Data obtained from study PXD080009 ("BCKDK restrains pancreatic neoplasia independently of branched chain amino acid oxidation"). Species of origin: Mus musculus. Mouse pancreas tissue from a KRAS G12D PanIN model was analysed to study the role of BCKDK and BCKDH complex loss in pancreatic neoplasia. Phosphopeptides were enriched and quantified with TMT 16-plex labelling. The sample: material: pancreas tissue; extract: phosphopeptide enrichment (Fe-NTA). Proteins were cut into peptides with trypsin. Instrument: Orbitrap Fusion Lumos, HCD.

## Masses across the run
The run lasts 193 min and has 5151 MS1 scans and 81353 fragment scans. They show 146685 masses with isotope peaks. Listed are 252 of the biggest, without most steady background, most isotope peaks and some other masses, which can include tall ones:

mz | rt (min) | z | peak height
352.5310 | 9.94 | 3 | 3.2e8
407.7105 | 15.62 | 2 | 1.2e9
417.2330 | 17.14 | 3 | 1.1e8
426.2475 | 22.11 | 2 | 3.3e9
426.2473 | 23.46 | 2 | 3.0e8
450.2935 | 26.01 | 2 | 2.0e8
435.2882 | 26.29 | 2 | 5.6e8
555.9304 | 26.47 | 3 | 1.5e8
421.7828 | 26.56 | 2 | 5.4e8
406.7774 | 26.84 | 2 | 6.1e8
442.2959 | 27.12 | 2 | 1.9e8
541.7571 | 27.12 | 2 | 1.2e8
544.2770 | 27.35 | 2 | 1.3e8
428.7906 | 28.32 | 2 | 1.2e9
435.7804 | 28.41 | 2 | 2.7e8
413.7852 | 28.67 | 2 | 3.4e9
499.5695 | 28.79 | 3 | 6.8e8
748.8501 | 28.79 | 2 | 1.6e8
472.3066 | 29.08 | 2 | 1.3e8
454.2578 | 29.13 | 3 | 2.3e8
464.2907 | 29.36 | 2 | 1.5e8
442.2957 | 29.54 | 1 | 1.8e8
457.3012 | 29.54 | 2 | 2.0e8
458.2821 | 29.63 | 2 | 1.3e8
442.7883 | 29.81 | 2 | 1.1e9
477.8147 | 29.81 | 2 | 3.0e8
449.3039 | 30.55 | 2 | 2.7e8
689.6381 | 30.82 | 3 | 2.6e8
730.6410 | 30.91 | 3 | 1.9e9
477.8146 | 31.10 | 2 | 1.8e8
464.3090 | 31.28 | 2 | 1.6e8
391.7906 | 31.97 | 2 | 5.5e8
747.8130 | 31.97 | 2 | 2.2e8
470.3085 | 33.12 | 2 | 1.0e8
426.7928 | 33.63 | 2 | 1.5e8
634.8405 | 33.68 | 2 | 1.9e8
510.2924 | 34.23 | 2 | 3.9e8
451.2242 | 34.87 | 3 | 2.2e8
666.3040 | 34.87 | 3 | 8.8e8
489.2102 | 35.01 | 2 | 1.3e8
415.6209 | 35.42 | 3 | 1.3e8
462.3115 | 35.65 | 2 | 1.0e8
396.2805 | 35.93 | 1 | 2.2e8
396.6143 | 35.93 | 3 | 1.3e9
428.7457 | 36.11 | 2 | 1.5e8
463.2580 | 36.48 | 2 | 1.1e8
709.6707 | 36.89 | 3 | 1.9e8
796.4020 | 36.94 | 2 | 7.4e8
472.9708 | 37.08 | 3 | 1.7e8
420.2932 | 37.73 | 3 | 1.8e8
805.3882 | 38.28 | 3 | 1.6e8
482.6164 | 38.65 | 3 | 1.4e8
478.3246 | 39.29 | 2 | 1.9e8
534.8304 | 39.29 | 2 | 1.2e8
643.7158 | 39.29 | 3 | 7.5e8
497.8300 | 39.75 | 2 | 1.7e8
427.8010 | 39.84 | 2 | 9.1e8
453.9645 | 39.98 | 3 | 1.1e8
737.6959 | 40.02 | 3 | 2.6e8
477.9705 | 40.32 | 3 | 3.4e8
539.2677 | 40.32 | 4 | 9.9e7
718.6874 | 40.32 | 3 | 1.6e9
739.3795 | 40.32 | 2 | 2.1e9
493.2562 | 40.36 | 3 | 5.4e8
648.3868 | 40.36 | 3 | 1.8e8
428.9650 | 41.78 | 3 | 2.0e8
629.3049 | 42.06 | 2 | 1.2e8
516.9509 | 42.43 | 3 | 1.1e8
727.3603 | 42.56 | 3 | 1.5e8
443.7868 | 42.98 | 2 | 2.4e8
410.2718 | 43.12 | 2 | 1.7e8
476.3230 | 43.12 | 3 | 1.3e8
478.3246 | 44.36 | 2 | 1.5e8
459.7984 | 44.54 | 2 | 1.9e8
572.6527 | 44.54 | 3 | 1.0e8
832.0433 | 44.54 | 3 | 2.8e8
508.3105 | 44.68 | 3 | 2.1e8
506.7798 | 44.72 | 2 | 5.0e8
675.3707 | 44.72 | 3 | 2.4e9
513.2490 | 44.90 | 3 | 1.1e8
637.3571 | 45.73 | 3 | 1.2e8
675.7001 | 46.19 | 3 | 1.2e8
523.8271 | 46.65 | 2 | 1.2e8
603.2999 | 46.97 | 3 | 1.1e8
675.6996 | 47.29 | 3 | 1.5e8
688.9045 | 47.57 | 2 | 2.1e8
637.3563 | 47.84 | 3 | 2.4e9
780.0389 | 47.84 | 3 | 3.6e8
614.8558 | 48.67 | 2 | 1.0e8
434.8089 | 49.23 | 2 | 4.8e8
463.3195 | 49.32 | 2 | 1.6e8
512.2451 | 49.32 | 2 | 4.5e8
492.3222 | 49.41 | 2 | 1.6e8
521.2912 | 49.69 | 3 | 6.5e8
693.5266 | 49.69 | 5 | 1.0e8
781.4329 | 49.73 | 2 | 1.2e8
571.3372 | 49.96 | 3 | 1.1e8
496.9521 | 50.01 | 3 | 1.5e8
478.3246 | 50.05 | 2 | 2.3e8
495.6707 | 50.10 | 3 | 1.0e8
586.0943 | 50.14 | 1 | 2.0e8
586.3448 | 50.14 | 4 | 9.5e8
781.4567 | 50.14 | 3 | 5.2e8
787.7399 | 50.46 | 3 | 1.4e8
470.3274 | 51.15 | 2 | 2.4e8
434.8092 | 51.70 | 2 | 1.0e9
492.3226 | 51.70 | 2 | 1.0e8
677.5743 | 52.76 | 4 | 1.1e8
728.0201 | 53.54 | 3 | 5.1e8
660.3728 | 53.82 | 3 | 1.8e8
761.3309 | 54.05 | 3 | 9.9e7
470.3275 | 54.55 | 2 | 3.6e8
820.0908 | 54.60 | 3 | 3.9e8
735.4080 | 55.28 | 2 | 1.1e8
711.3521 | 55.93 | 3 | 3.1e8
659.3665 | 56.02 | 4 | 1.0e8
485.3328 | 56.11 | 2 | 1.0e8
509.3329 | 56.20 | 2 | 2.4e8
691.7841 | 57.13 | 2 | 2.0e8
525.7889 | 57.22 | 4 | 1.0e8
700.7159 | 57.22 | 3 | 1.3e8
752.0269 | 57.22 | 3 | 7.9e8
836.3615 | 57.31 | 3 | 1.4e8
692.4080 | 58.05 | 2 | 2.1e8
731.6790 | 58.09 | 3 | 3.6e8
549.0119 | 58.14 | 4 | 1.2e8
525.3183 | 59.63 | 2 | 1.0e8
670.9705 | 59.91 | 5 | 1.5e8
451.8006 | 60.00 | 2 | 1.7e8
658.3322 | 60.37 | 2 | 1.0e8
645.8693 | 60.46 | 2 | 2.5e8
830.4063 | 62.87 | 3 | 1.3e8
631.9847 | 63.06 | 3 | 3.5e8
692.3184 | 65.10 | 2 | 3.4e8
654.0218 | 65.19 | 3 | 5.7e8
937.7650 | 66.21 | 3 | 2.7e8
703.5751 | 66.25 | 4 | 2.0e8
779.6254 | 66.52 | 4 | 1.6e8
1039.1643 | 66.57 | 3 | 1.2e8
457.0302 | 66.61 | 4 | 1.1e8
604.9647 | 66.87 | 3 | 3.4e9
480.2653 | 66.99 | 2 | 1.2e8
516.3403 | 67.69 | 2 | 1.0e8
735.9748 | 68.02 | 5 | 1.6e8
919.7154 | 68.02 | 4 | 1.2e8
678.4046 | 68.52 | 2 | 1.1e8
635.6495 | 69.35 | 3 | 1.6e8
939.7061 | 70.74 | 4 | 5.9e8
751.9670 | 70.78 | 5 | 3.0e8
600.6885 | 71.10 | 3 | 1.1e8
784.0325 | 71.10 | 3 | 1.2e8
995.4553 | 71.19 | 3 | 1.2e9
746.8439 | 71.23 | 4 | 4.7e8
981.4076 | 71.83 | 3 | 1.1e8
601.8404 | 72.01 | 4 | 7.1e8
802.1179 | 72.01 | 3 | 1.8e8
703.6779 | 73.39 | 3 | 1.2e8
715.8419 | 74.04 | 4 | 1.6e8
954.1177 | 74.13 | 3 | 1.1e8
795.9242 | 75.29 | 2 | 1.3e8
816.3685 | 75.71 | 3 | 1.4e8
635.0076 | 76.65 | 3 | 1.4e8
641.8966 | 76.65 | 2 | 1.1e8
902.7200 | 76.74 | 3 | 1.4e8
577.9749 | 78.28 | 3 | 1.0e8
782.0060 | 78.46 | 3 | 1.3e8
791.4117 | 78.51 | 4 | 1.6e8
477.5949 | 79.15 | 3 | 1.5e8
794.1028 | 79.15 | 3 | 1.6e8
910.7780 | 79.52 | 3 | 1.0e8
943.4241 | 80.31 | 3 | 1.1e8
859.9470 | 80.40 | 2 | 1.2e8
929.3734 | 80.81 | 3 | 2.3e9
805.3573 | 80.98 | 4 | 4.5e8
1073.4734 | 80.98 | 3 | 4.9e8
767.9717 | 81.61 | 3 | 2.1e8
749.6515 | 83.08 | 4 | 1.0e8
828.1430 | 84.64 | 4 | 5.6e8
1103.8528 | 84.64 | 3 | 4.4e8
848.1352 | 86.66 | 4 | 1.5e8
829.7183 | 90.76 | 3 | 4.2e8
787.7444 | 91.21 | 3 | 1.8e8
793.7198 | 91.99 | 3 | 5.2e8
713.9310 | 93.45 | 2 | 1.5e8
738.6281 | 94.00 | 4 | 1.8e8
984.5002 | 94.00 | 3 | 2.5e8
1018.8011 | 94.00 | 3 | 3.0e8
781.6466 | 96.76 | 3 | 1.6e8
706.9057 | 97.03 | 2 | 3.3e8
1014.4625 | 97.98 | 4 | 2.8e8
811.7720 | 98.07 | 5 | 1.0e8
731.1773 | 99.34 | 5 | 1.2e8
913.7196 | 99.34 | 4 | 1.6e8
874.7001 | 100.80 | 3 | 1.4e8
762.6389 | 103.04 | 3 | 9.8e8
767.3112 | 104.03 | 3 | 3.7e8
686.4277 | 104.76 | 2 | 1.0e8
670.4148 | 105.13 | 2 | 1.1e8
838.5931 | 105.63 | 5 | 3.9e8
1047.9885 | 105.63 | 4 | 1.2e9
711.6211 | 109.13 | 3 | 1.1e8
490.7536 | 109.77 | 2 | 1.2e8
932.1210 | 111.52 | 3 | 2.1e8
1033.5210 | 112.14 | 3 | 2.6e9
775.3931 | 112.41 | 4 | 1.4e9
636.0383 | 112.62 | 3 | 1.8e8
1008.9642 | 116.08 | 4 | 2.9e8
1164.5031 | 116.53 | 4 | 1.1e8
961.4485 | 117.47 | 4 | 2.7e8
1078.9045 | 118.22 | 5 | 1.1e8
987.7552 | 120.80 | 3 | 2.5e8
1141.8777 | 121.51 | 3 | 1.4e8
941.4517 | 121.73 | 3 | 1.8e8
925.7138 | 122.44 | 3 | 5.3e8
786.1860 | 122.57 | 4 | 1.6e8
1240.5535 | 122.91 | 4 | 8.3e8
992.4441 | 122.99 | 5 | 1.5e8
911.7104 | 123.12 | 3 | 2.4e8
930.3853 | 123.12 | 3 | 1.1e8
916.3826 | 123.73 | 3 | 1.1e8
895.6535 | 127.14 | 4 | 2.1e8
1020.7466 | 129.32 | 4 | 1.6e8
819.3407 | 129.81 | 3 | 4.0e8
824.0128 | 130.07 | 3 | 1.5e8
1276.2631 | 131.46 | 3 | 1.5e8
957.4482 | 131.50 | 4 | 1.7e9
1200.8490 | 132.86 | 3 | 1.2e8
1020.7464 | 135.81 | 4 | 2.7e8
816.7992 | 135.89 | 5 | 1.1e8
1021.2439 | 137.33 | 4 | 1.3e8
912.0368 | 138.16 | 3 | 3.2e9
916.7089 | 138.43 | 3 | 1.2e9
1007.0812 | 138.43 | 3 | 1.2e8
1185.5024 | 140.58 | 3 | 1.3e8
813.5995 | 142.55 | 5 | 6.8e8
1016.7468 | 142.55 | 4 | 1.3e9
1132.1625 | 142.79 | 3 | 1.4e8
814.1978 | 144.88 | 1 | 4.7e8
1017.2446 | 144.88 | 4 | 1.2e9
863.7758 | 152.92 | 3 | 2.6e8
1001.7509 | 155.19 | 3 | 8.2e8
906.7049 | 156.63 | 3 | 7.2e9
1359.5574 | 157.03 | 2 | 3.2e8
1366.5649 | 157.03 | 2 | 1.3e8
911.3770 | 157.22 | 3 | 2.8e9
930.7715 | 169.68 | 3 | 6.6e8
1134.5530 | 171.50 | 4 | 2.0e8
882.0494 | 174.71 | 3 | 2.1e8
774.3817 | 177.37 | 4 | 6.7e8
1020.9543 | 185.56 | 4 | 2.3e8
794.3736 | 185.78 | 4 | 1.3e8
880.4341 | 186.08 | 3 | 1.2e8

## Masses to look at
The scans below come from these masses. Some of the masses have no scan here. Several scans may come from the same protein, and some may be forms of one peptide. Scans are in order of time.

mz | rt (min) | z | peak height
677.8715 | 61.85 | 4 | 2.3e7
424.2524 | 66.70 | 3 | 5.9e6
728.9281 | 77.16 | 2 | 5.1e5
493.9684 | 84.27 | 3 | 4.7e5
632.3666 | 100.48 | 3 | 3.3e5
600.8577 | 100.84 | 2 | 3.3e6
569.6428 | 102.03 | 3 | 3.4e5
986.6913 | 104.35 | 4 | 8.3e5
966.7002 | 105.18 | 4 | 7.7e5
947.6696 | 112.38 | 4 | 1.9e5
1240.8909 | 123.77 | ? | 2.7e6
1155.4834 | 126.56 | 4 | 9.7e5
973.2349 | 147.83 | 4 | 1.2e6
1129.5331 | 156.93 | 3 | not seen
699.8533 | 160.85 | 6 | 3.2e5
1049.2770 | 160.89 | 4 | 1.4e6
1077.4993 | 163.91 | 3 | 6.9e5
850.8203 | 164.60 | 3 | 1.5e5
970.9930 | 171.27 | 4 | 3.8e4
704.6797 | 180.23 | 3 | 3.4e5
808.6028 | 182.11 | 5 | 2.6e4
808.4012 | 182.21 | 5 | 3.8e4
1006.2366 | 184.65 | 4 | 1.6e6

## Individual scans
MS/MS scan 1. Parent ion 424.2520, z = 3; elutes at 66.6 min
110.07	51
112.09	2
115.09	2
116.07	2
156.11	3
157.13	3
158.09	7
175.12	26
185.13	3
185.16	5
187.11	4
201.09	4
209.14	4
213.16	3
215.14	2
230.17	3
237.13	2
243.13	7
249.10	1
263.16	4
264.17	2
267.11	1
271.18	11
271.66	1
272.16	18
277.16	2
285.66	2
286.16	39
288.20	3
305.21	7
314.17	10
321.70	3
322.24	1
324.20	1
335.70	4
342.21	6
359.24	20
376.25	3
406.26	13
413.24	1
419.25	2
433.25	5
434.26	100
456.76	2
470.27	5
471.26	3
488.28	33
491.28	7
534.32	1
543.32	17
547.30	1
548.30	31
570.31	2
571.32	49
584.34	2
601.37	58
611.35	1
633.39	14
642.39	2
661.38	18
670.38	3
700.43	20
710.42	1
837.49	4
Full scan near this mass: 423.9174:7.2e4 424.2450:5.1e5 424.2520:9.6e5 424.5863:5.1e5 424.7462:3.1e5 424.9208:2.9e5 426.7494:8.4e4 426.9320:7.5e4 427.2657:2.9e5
Best hit: [TMTpro]-EHVIEALR
Match probability: 99%
From: Large ribosomal subunit protein uL16 (Rpl10, Q6ZWV3) (or a close relative)
Ion assignments:
110.07 immonium H
112.09 immonium R-NH3
157.13 internal-AL-CO
158.09 y1-NH3
175.12 y1
185.13 internal-AL
185.16 internal-VI-CO
201.09 internal-EA
209.14 internal-HV-CO
213.16 internal-VI
215.14 internal-IE-CO
237.13 internal-HV
243.13 internal-IE
271.18 y2-NH3
277.16 b2-H2O 2+
286.16 b2 2+
288.20 y2
305.21 tag ion
314.17 internal-IEA
335.70 b3 2+
342.21 y3-NH3
359.24 y3
406.26 a1
413.24 internal-VIEA
419.25 y7 2+
434.26 b1
456.76 b5 2+
470.27 y4-H2O
471.26 y4-NH3
488.28 y4
543.32 a2
571.32 b2
584.34 y5-NH3
601.37 y5
642.39 a3
670.38 b3
700.43 y6
837.49 y7

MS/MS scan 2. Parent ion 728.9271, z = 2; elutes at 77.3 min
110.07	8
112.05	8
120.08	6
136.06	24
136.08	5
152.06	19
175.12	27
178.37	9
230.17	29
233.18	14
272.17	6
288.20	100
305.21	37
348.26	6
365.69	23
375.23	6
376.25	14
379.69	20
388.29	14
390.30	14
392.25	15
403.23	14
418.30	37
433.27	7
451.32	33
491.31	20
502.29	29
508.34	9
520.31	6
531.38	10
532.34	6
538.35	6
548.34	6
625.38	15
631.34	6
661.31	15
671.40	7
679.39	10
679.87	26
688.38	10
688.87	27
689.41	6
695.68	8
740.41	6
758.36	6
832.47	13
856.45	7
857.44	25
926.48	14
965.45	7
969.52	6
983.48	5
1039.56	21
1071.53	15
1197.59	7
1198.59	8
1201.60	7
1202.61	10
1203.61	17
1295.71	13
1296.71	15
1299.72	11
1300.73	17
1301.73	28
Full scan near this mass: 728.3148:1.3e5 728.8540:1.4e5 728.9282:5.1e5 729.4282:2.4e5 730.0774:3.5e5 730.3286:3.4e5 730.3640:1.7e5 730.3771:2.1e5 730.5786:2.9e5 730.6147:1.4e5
Best hit: [TMTpro]-ILGEDSSK[TMTpro]
Match probability: 99%
From: Serpin B6 (Serpinb6, Q60854)
Ion assignments:
305.21 tag ion
390.30 a1
418.30 b1
451.32 y1
531.38 b2
538.35 y2
625.38 y3
740.41 y4
832.47 b5
926.48 y6
1039.56 y7

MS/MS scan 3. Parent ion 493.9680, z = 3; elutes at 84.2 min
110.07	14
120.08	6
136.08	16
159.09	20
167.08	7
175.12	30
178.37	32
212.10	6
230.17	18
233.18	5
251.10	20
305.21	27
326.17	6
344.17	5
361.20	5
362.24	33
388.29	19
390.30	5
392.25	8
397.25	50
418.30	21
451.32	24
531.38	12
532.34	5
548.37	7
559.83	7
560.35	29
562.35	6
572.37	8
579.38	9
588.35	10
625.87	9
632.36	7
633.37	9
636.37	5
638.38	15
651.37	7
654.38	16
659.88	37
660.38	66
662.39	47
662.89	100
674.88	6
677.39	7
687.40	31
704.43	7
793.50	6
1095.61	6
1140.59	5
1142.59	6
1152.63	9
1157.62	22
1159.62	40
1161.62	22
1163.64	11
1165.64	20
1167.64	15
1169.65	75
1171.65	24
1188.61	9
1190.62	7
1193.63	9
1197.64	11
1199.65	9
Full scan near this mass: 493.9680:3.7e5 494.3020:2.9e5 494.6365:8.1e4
Best hit: [TMTpro]-GPLDK[TMTpro]WR
Match probability: 99%
From: Large ribosomal subunit protein uL16 (Rpl10, Q6ZWV3) (or a close relative)
Ion assignments:
159.09 immonium W
175.12 y1
305.21 tag ion
344.17 y2-NH3
361.20 y2
362.24 b1
397.25 y3 2+
559.83 y6 2+
560.35 b5 2+
572.37 b3
687.40 b4
793.50 y3

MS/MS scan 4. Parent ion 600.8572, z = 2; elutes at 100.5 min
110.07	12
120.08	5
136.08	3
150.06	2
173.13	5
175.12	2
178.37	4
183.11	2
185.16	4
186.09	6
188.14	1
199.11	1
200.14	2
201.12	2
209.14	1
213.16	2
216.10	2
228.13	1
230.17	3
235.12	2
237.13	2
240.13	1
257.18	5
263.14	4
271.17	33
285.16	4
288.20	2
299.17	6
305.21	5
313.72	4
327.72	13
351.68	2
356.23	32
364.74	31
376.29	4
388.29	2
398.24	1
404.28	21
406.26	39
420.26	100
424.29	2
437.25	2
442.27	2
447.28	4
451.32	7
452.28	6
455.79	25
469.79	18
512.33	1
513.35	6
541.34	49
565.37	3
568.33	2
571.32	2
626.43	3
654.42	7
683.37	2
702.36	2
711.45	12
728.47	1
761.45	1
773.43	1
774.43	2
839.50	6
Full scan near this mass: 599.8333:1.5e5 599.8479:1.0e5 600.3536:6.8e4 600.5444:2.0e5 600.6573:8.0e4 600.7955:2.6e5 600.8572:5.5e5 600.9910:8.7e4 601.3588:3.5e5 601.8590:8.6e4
Best hit: [TMTpro]-VHIGQVIM
Match probability: 99%
From: Large ribosomal subunit protein uL16 (Rpl10, Q6ZWV3) (or a close relative)
Ion assignments:
110.07 immonium H
150.06 y1
185.16 internal-VI-CO
186.09 internal-GQ
200.14 internal-QV-CO
213.16 internal-VI
228.13 internal-QV
263.14 y2
285.16 internal-GQV
299.17 internal-IGQ
305.21 tag ion
356.23 b4 2+
376.29 a1
398.24 internal-IGQV
404.28 b1
420.26 b5 2+
469.79 b6 2+
513.35 a2
541.34 b2
626.43 a3
654.42 b3
711.45 b4
839.50 b5

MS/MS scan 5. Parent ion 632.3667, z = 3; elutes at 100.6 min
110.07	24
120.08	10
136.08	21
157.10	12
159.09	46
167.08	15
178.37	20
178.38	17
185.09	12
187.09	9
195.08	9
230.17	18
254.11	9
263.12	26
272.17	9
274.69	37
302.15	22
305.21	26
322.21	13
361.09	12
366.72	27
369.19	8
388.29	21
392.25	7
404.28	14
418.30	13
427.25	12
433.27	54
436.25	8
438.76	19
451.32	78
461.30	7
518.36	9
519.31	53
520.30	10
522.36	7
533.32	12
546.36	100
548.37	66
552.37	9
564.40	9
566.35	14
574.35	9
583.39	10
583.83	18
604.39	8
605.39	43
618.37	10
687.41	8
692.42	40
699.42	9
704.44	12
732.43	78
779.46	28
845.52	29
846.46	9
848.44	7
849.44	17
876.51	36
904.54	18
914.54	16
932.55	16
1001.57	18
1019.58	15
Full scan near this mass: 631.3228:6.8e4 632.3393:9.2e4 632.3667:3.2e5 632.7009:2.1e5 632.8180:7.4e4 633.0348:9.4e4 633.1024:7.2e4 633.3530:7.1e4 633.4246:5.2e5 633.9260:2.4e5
Best hit: [TMTpro]-QIWLSSPSSGPK[TMTpro]
Match probability: 99%
From: Frataxin, mitochondrial (Fxn, O35943)
Ion assignments:
157.10 internal-SP-CO
159.09 immonium W
167.08 internal-SP-H2O
185.09 internal-SP
274.69 y2 2+
305.21 tag ion
433.27 b1
438.76 y6 2+
451.32 y1
518.36 a2
546.36 b2
548.37 y2
605.39 y3
692.42 y4
704.44 a3
732.43 b3
779.46 y5
845.52 b4
876.51 y6
914.54 b5-H2O
932.55 b5
1001.57 b6-H2O
1019.58 b6

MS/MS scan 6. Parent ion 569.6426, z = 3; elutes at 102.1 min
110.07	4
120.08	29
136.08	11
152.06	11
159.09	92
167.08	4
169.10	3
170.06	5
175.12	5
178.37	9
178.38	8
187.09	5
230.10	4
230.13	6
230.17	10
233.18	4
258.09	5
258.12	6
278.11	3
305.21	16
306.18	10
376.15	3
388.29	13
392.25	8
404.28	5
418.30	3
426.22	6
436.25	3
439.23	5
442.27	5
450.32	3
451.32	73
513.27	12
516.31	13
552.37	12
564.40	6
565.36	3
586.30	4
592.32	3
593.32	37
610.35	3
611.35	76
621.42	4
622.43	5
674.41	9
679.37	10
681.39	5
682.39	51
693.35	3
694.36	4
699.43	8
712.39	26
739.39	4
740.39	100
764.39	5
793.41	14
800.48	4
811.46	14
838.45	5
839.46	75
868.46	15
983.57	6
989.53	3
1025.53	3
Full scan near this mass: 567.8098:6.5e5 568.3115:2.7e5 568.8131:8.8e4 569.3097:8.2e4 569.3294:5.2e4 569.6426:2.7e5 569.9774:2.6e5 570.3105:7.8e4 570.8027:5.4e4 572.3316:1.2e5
Best hit: [TMTpro]-SSGGFVWAC[Carbamidomethyl]K[TMTpro]
Match probability: 99%
From: Isocitrate dehydrogenase [NADP], mitochondrial (Idh2, P54071)
Ion assignments:
120.08 immonium F
159.09 immonium W
230.13 internal-WA-CO
258.12 internal-WA
305.21 tag ion
306.18 y2 2+
392.25 b1
426.22 y4-NH3 2+
439.23 y9 3+
451.32 y1
593.32 b4
611.35 y2
682.39 y3
712.39 a5
740.39 b5
811.46 a6
839.46 b6
868.46 y4
1025.53 b7

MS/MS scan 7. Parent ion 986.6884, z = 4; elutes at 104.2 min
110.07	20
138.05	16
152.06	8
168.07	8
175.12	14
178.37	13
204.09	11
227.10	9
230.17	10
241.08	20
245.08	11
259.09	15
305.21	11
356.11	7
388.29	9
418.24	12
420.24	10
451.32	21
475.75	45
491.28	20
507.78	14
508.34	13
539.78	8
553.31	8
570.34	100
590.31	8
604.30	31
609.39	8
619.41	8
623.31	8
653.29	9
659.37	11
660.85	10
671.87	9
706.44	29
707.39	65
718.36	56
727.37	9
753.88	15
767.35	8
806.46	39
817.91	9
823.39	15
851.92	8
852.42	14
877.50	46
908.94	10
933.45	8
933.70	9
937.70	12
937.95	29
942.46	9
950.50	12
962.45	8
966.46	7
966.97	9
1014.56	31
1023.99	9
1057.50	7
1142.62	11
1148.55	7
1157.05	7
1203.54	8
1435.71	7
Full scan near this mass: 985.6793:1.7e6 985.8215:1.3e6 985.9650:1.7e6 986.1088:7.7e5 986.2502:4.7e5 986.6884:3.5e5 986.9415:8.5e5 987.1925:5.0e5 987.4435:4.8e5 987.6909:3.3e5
Best hit: [TMTpro]-RGTFS[Phospho]DQELDAQS[Phospho]LDDEDDSLQHAVHPALNR
Match probability: 70%
Alternatives: [TMTpro]-RGT[Phospho]FSDQELDAQS[Phospho]LDDEDDSLQHAVHPALNR (25%)
From: SLAIN motif-containing protein 2 (Slain2, Q8CI08)
Ion assignments (best match):
110.07 immonium H
175.12 y1
245.08 internal-DE
305.21 tag ion
418.24 b5-H3PO4 2+
475.75 b6-H3PO4 2+
507.78 y9 2+
539.78 b7-H3PO4 2+
553.31 y5-NH3
570.34 y5
604.30 b8-H3PO4 2+
653.29 b8 2+
660.85 b9-H3PO4 2+
671.87 y12 2+
707.39 y6
718.36 b10-H3PO4 2+
753.88 b11-H3PO4 2+
767.35 b10 2+
806.46 y7
817.91 b12-H3PO4 2+
877.50 y8
908.94 y16 2+
933.45 b5
950.50 b6-H3PO4
1014.56 y9
1057.50 y19-H3PO4 2+
1142.62 y10
1157.05 y21-H3PO4 2+
1435.71 b10-H3PO4

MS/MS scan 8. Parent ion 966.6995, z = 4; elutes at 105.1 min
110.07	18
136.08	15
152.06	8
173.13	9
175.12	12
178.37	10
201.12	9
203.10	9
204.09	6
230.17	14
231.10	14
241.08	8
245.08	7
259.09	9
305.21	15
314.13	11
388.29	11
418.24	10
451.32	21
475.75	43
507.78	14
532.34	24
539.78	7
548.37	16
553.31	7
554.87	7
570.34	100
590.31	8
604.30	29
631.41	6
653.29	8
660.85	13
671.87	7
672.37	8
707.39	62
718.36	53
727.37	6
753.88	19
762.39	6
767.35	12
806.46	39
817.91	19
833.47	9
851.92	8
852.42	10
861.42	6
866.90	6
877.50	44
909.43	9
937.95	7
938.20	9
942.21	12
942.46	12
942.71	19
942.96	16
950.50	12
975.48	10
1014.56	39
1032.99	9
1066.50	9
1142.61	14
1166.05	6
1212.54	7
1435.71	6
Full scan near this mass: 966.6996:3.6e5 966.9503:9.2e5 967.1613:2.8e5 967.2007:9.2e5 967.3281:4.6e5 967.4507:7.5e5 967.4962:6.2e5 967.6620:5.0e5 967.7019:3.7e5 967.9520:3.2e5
Best hit: [TMTpro]-RGTFS[Phospho]DQELDAQSLDDEDDSLQHAVHPALNR
Match probability: 75%
Alternatives: [TMTpro]-RGT[Phospho]FSDQELDAQSLDDEDDSLQHAVHPALNR (20%)
From: SLAIN motif-containing protein 2 (Slain2, Q8CI08)
Ion assignments (best match):
110.07 immonium H
173.13 internal-SL-CO
175.12 y1
201.12 internal-SL
245.08 internal-DE
305.21 tag ion
418.24 b5-H3PO4 2+
475.75 b6-H3PO4 2+
507.78 y9 2+
539.78 b7-H3PO4 2+
553.31 y5-NH3
570.34 y5
604.30 b8-H3PO4 2+
653.29 b8 2+
660.85 b9-H3PO4 2+
671.87 y12 2+
672.37 y12 2+ 13C
707.39 y6
718.36 b10-H3PO4 2+
753.88 b11-H3PO4 2+
767.35 b10 2+
806.46 y7
817.91 b12-H3PO4 2+
861.42 b13-H3PO4 2+
866.90 b12 2+
877.50 y8
942.21 prec-H3PO4 4+
942.46 prec-H3PO4 4+ 13C
942.71 prec-H3PO4 4+ 13C2
942.96 prec-H3PO4 4+ 13C3
950.50 b6-H3PO4
975.48 b15-H3PO4 2+
1014.56 y9
1032.99 b16-H3PO4 2+
1066.50 y19 2+
1142.61 y10
1166.05 y21 2+
1212.54 b19-H3PO4 2+
1435.71 b10-H3PO4

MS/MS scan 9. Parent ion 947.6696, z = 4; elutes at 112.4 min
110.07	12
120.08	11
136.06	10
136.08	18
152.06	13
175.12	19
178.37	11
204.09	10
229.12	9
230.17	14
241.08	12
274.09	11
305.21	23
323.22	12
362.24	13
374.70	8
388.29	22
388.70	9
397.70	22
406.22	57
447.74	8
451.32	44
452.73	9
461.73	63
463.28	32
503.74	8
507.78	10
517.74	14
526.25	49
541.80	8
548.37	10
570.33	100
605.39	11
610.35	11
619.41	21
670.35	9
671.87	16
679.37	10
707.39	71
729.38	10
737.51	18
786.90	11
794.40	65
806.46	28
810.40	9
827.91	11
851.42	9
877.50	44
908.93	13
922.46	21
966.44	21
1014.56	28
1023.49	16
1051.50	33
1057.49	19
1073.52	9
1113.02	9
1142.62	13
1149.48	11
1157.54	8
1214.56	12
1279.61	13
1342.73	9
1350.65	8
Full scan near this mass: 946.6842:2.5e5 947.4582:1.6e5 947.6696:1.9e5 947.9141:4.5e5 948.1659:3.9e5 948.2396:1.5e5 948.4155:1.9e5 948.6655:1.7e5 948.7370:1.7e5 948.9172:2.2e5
Best hit: [TMTpro]-GTFS[Phospho]DQELDAQS[Phospho]LDDEDDSLQHAVHPALNR
Match probability: 99%
From: SLAIN motif-containing protein 2 (Slain2, Q8CI08)
Ion assignments:
110.07 immonium H
120.08 immonium F
175.12 y1
229.12 internal-LD
305.21 tag ion
362.24 b1
463.28 b2
507.78 y9 2+
570.33 y5
610.35 b3
671.87 y12 2+
679.37 b4-H3PO4
707.39 y6
729.38 y13 2+
786.90 y14 2+
794.40 b5-H3PO4
806.46 y7
851.42 y15 2+
877.50 y8
908.93 y16 2+
922.46 b6-H3PO4
966.44 y17 2+
1014.56 y9
1051.50 b7-H3PO4
1057.49 y19-H3PO4 2+
1142.62 y10
1149.48 b7
1214.56 y22-H3PO4 2+
1279.61 b9-H3PO4
1342.73 y12
1350.65 b10-H3PO4

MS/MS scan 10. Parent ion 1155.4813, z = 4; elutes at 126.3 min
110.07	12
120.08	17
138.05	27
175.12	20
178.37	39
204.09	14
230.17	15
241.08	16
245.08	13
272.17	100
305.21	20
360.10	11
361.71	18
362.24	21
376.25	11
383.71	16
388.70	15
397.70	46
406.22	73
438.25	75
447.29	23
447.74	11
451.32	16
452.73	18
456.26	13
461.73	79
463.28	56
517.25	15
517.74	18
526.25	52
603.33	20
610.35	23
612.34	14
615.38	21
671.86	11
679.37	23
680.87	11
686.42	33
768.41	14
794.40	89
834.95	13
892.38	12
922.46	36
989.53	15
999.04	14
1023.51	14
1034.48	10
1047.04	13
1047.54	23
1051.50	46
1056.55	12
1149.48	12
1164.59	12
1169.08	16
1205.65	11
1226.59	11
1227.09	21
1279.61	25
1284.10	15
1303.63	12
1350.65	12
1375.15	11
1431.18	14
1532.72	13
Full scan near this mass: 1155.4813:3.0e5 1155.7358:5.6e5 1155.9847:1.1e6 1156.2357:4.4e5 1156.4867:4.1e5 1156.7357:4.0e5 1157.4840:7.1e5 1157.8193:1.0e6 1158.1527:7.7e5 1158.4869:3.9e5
Best hit: unassigned

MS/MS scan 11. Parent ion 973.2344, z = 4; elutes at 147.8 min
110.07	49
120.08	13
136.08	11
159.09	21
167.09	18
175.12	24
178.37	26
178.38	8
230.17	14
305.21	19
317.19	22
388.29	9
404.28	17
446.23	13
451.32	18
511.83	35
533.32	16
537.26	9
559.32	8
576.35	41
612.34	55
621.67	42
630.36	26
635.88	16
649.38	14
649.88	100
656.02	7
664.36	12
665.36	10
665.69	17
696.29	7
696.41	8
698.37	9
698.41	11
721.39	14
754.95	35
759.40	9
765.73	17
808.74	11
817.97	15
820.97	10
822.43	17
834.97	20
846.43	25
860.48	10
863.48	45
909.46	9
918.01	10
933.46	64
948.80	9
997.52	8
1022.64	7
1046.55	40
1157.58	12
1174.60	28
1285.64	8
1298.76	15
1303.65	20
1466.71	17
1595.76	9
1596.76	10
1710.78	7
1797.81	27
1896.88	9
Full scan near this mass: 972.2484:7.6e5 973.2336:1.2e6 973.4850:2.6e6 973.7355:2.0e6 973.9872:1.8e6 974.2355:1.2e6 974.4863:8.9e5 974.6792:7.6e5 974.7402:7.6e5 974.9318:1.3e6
Best hit: [TMTpro]-AK[TMTpro]VDEFPLC[Carbamidomethyl]GHMVSDEYEQLSSEALEAAR
Match probability: 99%
From: Large ribosomal subunit protein uL16 (Rpl10, Q6ZWV3) (or a close relative)
Ion assignments:
110.07 immonium H
120.08 immonium F
136.08 immonium Y
175.12 y1
305.21 tag ion
317.19 y3
446.23 y4
511.83 b4 2+
559.32 y5
576.35 b5 2+
612.34 y6-H2O
621.67 b11 3+
630.36 y6
649.88 b6 2+
665.36 b12 3+
665.69 b12 3+ 13C
696.29 internal-PLC[Carbamidomethyl]GHM
698.37 b13 3+
698.41 b7 2+
754.95 b8 2+
759.40 y7
765.73 b15 3+
808.74 b16 3+
834.97 b9 2+
846.43 y8
863.48 b10 2+
933.46 y9
948.80 b19 3+
997.52 b12 2+
1022.64 b4
1046.55 y10
1157.58 y11-NH3
1174.60 y11
1285.64 y12-H2O
1298.76 b6
1303.65 y12
1466.71 y13
1595.76 y14
1596.76 y14 13C
1710.78 y15
1797.81 y16
1896.88 y17

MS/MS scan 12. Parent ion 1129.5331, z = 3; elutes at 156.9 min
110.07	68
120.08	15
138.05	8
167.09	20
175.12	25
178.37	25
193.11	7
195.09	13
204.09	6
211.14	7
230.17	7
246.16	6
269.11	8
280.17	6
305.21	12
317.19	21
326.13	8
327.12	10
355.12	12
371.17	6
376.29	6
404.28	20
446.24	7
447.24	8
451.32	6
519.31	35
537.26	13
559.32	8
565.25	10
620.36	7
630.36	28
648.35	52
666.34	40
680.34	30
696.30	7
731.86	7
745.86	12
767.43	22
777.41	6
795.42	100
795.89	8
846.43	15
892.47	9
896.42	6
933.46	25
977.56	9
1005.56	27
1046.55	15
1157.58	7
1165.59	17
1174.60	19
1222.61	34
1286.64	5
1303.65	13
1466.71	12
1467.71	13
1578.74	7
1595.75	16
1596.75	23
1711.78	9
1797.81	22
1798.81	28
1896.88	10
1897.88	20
Compared with scan 11, the neutral mass is about 503.33 Da lighter. Recurring here: that scan's y9, y10, y11, y12, y13, y14, y16 and y17. Moved by the same mass, divided by the ion's charge: that scan's b4 to 519.31 (b2 here), b6 to 795.42 (b4 here), b12 2+ to 745.86 (b10 2+ here).
Best hit: [TMTpro]-VDEFPLC[Carbamidomethyl]GHMVSDEYEQLSSEALEAAR
Match probability: 99%
From: Large ribosomal subunit protein uL16 (Rpl10, Q6ZWV3) (or a close relative)
Ion assignments:
110.07 immonium H
120.08 immonium F
167.09 internal-GH-CO
175.12 y1
195.09 internal-GH
211.14 internal-PL
246.16 y2
269.11 internal-HM
280.17 y5 2+
305.21 tag ion
317.19 y3
326.13 internal-GHM
355.12 internal-C[Carbamidomethyl]GH
371.17 internal-PLC[Carbamidomethyl]
376.29 a1
404.28 b1
446.24 y4
519.31 b2
559.32 y5
565.25 internal-PLC[Carbamidomethyl]GH
620.36 a3
630.36 y6
648.35 b3
680.34 b9 2+
696.30 internal-PLC[Carbamidomethyl]GHM
745.86 b10 2+
767.43 a4
777.41 b4-H2O
795.42 b4
846.43 y8
892.47 b5
896.42 b13 2+
933.46 y9
977.56 a6
1005.56 b6
1046.55 y10
1157.58 y11-NH3
1165.59 b7
1174.60 y11
1222.61 b8
1303.65 y12
1466.71 y13
1467.71 y13 13C
1595.75 y14
1596.75 y14 13C
1797.81 y16
1798.81 y16 13C
1896.88 y17
1897.88 y17 13C

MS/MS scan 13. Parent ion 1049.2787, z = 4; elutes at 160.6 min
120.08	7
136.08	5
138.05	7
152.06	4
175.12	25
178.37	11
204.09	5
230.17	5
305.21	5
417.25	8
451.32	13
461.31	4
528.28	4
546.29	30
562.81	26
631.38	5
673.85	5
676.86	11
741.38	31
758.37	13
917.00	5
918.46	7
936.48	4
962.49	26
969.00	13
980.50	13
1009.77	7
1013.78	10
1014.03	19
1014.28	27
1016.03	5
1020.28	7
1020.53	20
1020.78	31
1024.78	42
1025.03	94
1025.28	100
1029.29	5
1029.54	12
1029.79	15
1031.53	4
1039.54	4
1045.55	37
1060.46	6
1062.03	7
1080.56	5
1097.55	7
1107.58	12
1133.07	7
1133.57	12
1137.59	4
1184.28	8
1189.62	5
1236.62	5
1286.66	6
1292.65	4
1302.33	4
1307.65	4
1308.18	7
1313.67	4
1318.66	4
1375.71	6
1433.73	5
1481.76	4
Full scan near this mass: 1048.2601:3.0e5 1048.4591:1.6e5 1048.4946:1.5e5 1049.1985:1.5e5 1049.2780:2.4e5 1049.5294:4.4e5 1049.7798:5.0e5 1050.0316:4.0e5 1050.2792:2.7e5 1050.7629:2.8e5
Best hit: [TMTpro]-RTS[Phospho]SEDLRDATSLLAAGEGGLLDEVEPLRPDELER
Match probability: 50%
Alternatives: [TMTpro]-RTSS[Phospho]EDLRDATSLLAAGEGGLLDEVEPLRPDELER (30%); [TMTpro]-RT[Phospho]SSEDLRDATSLLAAGEGGLLDEVEPLRPDELER (20%)
From: SLAIN motif-containing protein 2 (Slain2, Q8CI08)
Ion assignments (best match):
175.12 y1
305.21 tag ion
417.25 y3
461.31 b1
528.28 y4-H2O
546.29 y4
562.81 y9 2+
631.38 b3-H3PO4
673.85 b9-H3PO4 2+
676.86 y11 2+
741.38 y12 2+
758.37 y6
962.49 b6-H3PO4
969.00 y17 2+
1024.78 prec-H3PO4 4+
1025.03 prec-H3PO4 4+ 13C
1025.28 prec-H3PO4 4+ 13C2
1045.55 y29 3+
1060.46 b6
1062.03 y19 2+
1080.56 b18-H3PO4 2+
1097.55 y20 2+
1107.58 y9-NH3
1133.07 y21 2+
1133.57 y21 2+ 13C
1137.59 b20-H3PO4 2+
1189.62 y22 2+
1236.62 y10-NH3
1308.18 b23-H3PO4 2+
1375.71 y26 2+
1481.76 y12

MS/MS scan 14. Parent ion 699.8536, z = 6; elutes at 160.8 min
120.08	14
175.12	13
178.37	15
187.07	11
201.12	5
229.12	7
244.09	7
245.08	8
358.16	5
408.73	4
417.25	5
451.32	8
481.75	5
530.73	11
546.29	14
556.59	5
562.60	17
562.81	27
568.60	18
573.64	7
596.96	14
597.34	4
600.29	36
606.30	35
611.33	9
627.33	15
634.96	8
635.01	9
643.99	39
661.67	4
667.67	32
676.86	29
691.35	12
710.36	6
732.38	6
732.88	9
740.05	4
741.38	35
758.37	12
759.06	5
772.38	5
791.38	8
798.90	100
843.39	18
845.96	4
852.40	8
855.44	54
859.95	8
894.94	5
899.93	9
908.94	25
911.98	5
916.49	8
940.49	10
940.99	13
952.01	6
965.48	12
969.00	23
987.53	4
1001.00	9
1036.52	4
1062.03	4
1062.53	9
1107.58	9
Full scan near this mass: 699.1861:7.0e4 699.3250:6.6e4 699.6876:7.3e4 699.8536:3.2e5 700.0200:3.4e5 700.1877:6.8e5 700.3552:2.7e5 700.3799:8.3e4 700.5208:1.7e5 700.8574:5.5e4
Best hit: [TMTpro]-RTS[Phospho]SEDLRDATSLLAAGEGGLLDEVEPLRPDELER
Match probability: 40%
Alternatives: [TMTpro]-RTSS[Phospho]EDLRDATSLLAAGEGGLLDEVEPLRPDELER (40%); [TMTpro]-RT[Phospho]SSEDLRDATSLLAAGEGGLLDEVEPLRPDELER (20%)
From: SLAIN motif-containing protein 2 (Slain2, Q8CI08)
Ion assignments (best match):
175.12 y1
187.07 internal-DA
201.12 internal-SL
229.12 internal-DL
244.09 internal-GEG
245.08 internal-ED
358.16 internal-EDL
417.25 y3
481.75 b6-H3PO4 2+
530.73 b6 2+
546.29 y4
562.81 y9 2+
568.60 b12 3+
606.30 b13 3+
627.33 y10 2+
643.99 b14 3+
667.67 b15 3+
676.86 y11 2+
691.35 b16 3+
710.36 b17 3+
732.38 y12-H2O 2+
732.88 y12-H2O 2+ 13C
741.38 y12 2+
758.37 y6
772.38 b19 3+
791.38 b20 3+
798.90 y13 2+
843.39 b12-H2O 2+
852.40 b12 2+
855.44 y14 2+
859.95 b13-H3PO4 2+
899.93 b13-H2O 2+
908.94 b13 2+
911.98 y15 2+
916.49 b14-H3PO4 2+
940.49 y16 2+
940.99 y16 2+ 13C
952.01 b15-H3PO4 2+
965.48 b14 2+
969.00 y17 2+
987.53 b16-H3PO4 2+
1001.00 b15 2+
1036.52 b16 2+
1062.03 y19 2+
1062.53 y19 2+ 13C
1107.58 y9-NH3

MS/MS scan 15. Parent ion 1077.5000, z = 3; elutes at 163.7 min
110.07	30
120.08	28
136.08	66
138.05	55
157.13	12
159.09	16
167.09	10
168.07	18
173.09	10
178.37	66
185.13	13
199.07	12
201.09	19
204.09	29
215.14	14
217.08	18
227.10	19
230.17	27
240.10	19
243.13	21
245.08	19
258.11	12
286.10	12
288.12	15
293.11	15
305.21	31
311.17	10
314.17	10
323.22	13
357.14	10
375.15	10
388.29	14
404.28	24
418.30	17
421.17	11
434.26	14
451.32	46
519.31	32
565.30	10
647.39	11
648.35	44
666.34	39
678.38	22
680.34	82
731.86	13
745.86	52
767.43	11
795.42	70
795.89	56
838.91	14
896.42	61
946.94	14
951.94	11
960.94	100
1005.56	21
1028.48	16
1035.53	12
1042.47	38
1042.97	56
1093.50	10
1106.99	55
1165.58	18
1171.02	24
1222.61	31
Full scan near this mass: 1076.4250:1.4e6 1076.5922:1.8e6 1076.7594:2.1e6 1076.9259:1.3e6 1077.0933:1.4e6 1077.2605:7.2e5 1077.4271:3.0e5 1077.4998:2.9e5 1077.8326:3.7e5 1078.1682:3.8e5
Against scan 12, this peptide measures about 156.10 Da lighter. Recurring here: scan 12's b3, b4, b6, b7, b8, b9 2+, b10 2+ and b13 2+.
Best hit: [TMTpro]-VDEFPLC[Carbamidomethyl]GHMVSDEYEQLSSEALEAA
Match probability: 99%
From: Large ribosomal subunit protein uL16 (Rpl10, Q6ZWV3) (or a close relative)
Ion assignments:
110.07 immonium H
120.08 immonium F
136.08 immonium Y
157.13 internal-AL-CO
173.09 internal-EA-CO
185.13 internal-AL
199.07 internal-SE-H2O
201.09 internal-EA
215.14 internal-LE-CO
217.08 internal-SE
240.10 internal-EQ-H2O
243.13 internal-LE
245.08 internal-DE
258.11 internal-EQ
288.12 internal-SEA
293.11 internal-EY
305.21 tag ion
314.17 internal-EAL
375.15 internal-SSEA
404.28 b1
421.17 internal-YEQ
519.31 b2
648.35 b3
680.34 b9 2+
745.86 b10 2+
767.43 a4
795.42 b4
838.91 b12 2+
896.42 b13 2+
951.94 b14-H2O 2+
960.94 b14 2+
1005.56 b6
1042.47 b15 2+
1042.97 b15 2+ 13C
1106.99 b16 2+
1165.58 b7
1171.02 b17 2+
1222.61 b8

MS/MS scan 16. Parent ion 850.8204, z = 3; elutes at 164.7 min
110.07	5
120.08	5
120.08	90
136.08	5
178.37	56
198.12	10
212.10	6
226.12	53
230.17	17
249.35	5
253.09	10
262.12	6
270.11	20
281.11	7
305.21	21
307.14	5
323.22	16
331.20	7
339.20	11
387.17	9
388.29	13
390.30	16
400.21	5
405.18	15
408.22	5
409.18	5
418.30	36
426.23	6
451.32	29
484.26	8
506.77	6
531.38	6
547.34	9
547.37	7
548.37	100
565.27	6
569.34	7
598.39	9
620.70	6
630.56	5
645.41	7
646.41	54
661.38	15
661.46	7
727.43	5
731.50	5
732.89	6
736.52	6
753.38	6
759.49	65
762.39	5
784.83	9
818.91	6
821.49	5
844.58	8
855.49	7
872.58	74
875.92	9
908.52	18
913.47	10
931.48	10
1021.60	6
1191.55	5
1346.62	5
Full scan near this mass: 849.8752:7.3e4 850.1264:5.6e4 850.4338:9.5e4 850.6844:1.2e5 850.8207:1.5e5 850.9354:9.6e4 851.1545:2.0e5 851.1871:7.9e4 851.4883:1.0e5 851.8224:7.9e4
Best hit: [TMTpro]-IIDLIPDGYPQISC[Carbamidomethyl]LPK[TMTpro]
Match probability: 99%
From: Sodium/potassium-transporting ATPase subunit beta-3 (Atp1b3, P97370)
Ion assignments:
136.08 immonium Y
198.12 internal-PQ-CO
226.12 internal-PQ
270.11 internal-PDG
305.21 tag ion
339.20 internal-PQI
390.30 a1
418.30 b1
426.23 internal-PQIS
451.32 y1
531.38 b2
548.37 y2
646.41 b3
661.46 y3
731.50 a4
759.49 b4
821.49 y4
844.58 a5
872.58 b5
908.52 y5
1021.60 y6

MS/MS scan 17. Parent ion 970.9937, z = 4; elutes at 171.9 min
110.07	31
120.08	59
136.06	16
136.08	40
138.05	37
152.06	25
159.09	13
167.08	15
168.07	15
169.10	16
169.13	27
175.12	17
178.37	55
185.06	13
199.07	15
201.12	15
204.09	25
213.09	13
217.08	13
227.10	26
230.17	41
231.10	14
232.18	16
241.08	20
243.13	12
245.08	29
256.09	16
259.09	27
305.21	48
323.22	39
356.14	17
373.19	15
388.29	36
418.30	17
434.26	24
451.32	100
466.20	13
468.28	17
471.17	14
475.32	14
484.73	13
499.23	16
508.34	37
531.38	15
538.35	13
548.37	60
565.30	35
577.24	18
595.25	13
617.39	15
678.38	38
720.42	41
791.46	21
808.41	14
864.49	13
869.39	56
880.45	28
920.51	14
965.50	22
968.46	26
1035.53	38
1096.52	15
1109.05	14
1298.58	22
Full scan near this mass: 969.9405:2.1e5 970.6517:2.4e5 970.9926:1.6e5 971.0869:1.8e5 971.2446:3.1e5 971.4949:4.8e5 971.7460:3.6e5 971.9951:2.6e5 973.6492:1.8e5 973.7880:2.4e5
Best hit: [TMTpro]-NYDGDVQSDILAQGFGSLGLM[Oxidation]TSVLVC[Carbamidomethyl]PDGK[TMTpro]
Match probability: 90%
From: Isocitrate dehydrogenase [NADP], mitochondrial (Idh2, P54071)
Ion assignments:
120.08 immonium F
136.08 immonium Y
305.21 tag ion
373.19 internal-LVC[Carbamidomethyl]
451.32 y1
508.34 y2
565.30 b2-NH3
720.42 y4
869.39 b5
880.45 y5
968.46 b6
1096.52 b7
1298.58 b9

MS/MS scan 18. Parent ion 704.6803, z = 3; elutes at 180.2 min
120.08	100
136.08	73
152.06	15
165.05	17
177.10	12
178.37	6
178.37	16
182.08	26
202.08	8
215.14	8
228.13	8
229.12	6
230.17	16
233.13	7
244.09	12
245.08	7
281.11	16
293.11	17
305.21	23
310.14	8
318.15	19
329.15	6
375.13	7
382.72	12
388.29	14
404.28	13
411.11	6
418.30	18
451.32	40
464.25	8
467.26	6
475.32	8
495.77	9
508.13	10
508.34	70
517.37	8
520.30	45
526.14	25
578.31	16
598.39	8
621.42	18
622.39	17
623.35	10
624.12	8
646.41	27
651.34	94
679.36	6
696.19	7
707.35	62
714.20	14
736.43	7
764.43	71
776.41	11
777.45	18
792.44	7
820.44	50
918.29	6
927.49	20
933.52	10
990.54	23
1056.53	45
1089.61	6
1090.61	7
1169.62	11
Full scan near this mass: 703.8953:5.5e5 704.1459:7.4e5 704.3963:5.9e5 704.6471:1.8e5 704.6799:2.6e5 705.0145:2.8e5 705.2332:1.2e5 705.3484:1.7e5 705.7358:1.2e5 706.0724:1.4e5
Best hit: [TMTpro]-SQMIYEIIDNSQGFY
Match probability: 99%
From: Phosphoserine aminotransferase (Psat1, Q99K85)
Ion assignments:
120.08 immonium F
136.08 immonium Y
182.08 y1
305.21 tag ion
329.15 y2
520.30 b2
623.35 a3
651.34 b3
736.43 a4
764.43 b4
927.49 b5
1056.53 b6
1169.62 b7

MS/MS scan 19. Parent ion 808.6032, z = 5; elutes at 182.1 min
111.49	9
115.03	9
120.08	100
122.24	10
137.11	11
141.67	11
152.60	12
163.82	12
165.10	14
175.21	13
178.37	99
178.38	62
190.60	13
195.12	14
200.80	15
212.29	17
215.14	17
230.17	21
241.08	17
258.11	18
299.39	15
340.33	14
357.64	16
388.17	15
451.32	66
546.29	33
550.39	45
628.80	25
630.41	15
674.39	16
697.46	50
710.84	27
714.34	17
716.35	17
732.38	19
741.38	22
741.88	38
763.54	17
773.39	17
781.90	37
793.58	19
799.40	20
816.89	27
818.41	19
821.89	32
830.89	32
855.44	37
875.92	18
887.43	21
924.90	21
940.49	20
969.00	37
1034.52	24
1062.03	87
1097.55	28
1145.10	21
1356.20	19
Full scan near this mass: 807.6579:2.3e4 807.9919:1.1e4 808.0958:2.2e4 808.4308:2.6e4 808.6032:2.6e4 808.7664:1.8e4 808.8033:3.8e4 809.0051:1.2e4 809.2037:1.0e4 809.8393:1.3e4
Best hit: [TMTpro]-TS[Phospho]SEDLRDATSLLAAGEGGLLDEVEPLRPDELER isolated at M+1
Match probability: 35%
Alternatives: [TMTpro]-T[Phospho]SSEDLRDATSLLAAGEGGLLDEVEPLRPDELER isolated at M+1 (30%); [TMTpro]-TSS[Phospho]EDLRDATSLLAAGEGGLLDEVEPLRPDELER isolated at M+1 (20%)
From: SLAIN motif-containing protein 2 (Slain2, Q8CI08)
Ion assignments (best match):
258.11 internal-AGE
546.29 y4
732.38 y12-H2O 2+
741.38 y12 2+
741.88 y12 2+ 13C
781.90 b12-H3PO4 2+
821.89 b12-H2O 2+
830.89 b12 2+
855.44 y14 2+
887.43 b13 2+
940.49 y16 2+
969.00 y17 2+
1062.03 y19 2+
1097.55 y20 2+

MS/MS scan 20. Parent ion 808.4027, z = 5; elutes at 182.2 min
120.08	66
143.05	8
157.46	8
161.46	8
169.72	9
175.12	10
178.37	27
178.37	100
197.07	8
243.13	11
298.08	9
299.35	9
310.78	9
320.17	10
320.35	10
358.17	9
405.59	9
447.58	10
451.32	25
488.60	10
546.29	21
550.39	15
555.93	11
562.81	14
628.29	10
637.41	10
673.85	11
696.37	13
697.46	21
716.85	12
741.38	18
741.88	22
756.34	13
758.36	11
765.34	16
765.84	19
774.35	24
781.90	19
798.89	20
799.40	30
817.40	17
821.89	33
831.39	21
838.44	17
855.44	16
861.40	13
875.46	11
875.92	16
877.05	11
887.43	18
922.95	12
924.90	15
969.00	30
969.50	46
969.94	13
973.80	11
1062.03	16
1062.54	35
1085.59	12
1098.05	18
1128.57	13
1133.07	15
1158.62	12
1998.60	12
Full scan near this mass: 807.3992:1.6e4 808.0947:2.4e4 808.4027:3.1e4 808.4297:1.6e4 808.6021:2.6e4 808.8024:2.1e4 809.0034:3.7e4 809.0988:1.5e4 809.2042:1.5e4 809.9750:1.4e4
Best hit: [TMTpro]-T[Phospho]SSEDLRDATSLLAAGEGGLLDEVEPLRPDELER
Match probability: 35%
Alternatives: [TMTpro]-TS[Phospho]SEDLRDATSLLAAGEGGLLDEVEPLRPDELER (30%); [TMTpro]-TSS[Phospho]EDLRDATSLLAAGEGGLLDEVEPLRPDELER (20%)
From: SLAIN motif-containing protein 2 (Slain2, Q8CI08)
Ion assignments (best match):
175.12 y1
546.29 y4
562.81 y9 2+
741.38 y12 2+
741.88 y12 2+ 13C
758.36 y6
765.34 b11-H2O 2+
765.84 b11-H2O 2+ 13C
774.35 b11 2+
781.90 b12-H3PO4 2+
798.89 y13 2+
799.40 y13 2+ 13C
821.89 b12-H2O 2+
838.44 b13-H3PO4 2+
855.44 y14 2+
887.43 b13 2+
922.95 b14 2+
969.00 y17 2+
969.50 y17 2+ 13C
1062.03 y19 2+
1062.54 y19 2+ 13C
1133.07 y21 2+

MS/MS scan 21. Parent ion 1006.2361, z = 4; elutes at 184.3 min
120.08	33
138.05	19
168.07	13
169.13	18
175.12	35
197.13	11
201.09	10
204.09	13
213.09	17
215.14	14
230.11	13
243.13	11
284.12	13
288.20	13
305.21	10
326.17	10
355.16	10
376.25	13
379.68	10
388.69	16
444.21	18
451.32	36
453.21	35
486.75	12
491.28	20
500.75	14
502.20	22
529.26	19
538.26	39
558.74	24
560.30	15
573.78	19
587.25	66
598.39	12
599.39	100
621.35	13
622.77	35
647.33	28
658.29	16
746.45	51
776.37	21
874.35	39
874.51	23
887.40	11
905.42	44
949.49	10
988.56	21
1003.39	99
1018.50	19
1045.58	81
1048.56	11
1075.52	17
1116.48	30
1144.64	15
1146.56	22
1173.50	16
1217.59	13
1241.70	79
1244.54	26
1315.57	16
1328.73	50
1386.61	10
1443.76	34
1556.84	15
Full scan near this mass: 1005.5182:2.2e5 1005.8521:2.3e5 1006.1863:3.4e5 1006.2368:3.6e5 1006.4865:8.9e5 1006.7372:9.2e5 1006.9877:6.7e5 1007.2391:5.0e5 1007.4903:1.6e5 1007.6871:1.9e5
Best hit: [TMTpro]-ADS[Phospho]SEELGAAAETLETQSGSFLDSPVGNQFPTLIR
Match probability: 85%
Alternatives: [TMTpro]-ADSS[Phospho]EELGAAAETLETQSGSFLDSPVGNQFPTLIR (15%)
From: Protein 4.1 (Epb41, A0A068WAQ5)
Ion assignments (best match):
120.08 immonium F
169.13 internal-PV-CO
175.12 y1
197.13 internal-PV
201.09 internal-AE
215.14 internal-TL
230.11 internal-TQ
243.13 internal-EL
288.20 y2
305.21 tag ion
376.25 b1
491.28 b2
560.30 b3-H3PO4
599.39 y5
621.35 y11 2+
647.33 b4-H3PO4
746.45 y6
776.37 b5-H3PO4
874.35 b5
874.51 y7
905.42 b6-H3PO4
988.56 y8
1003.39 b6
1018.50 b7-H3PO4
1045.58 y9
1075.52 b8-H3PO4
1116.48 b7
1144.64 y10
1146.56 b9-H3PO4
1173.50 b8
1217.59 b10-H3PO4
1241.70 y11
1244.54 b9
1315.57 b10
1328.73 y12
1386.61 b11
1443.76 y13
1556.84 y14

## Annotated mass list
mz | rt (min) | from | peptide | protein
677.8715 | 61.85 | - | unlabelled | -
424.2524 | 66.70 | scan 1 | [TMTpro]-EHVIEALR | Rpl10 (or a close relative)
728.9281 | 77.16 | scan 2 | [TMTpro]-ILGEDSSK[TMTpro] | Serpinb6
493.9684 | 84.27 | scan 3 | [TMTpro]-GPLDK[TMTpro]WR | Rpl10 (or a close relative)
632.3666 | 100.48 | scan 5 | [TMTpro]-QIWLSSPSSGPK[TMTpro] | Fxn
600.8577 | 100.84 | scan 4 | [TMTpro]-VHIGQVIM | Rpl10 (or a close relative)
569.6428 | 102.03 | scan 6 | [TMTpro]-SSGGFVWAC[Carbamidomethyl]K[TMTpro] | Idh2
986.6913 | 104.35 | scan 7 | [TMTpro]-RGTFS[Phospho]DQELDAQS[Phospho]LDDEDDSLQHAVHPALNR (site uncertain) | Slain2
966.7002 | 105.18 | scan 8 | [TMTpro]-RGTFS[Phospho]DQELDAQSLDDEDDSLQHAVHPALNR (site uncertain) | Slain2
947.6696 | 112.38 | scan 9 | [TMTpro]-GTFS[Phospho]DQELDAQS[Phospho]LDDEDDSLQHAVHPALNR | Slain2
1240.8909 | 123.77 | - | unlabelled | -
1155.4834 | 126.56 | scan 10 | unlabelled | -
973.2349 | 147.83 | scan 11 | [TMTpro]-AK[TMTpro]VDEFPLC[Carbamidomethyl]GHMVSDEYEQLSSEALEAAR | Rpl10 (or a close relative)
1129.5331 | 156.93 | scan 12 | [TMTpro]-VDEFPLC[Carbamidomethyl]GHMVSDEYEQLSSEALEAAR | Rpl10 (or a close relative)
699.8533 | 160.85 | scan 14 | [TMTpro]-RTS[Phospho]SEDLRDATSLLAAGEGGLLDEVEPLRPDELER (site uncertain) | Slain2
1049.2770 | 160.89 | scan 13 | [TMTpro]-RTS[Phospho]SEDLRDATSLLAAGEGGLLDEVEPLRPDELER (site uncertain) | Slain2
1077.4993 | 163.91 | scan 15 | [TMTpro]-VDEFPLC[Carbamidomethyl]GHMVSDEYEQLSSEALEAA | Rpl10 (or a close relative)
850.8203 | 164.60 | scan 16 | [TMTpro]-IIDLIPDGYPQISC[Carbamidomethyl]LPK[TMTpro] | Atp1b3
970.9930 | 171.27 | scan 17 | [TMTpro]-NYDGDVQSDILAQGFGSLGLM[Oxidation]TSVLVC[Carbamidomethyl]PDGK[TMTpro] | Idh2
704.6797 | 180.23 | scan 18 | [TMTpro]-SQMIYEIIDNSQGFY | Psat1
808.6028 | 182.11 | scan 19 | [TMTpro]-TS[Phospho]SEDLRDATSLLAAGEGGLLDEVEPLRPDELER isolated at M+1 (site uncertain) | Slain2
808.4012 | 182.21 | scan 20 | [TMTpro]-T[Phospho]SSEDLRDATSLLAAGEGGLLDEVEPLRPDELER (site uncertain) | Slain2
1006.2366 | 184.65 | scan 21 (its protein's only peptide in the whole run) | [TMTpro]-ADS[Phospho]SEELGAAAETLETQSGSFLDSPVGNQFPTLIR (site uncertain) | Epb41 (rests on one peptide)

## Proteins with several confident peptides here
- Scans 1, 3, 4, 11, 12 and 15: 6 peptides of Large ribosomal subunit protein uL16 (Rpl10, Q6ZWV3). These scans cover residues 41-69, 129-136, 146-153 and 204-210 of its 214 residues. Each could also come from a close relative.
- Scans 6 and 17: 2 peptides of Isocitrate dehydrogenase [NADP], mitochondrial (Idh2, P54071). These scans cover residues 300-340 of its 452 residues.
- Scans 7, 8, 9, 13, 14, 19 and 20: 4 peptides of SLAIN motif-containing protein 2 (Slain2, Q8CI08). These scans cover residues 85-119 and 312-342 of its 581 residues.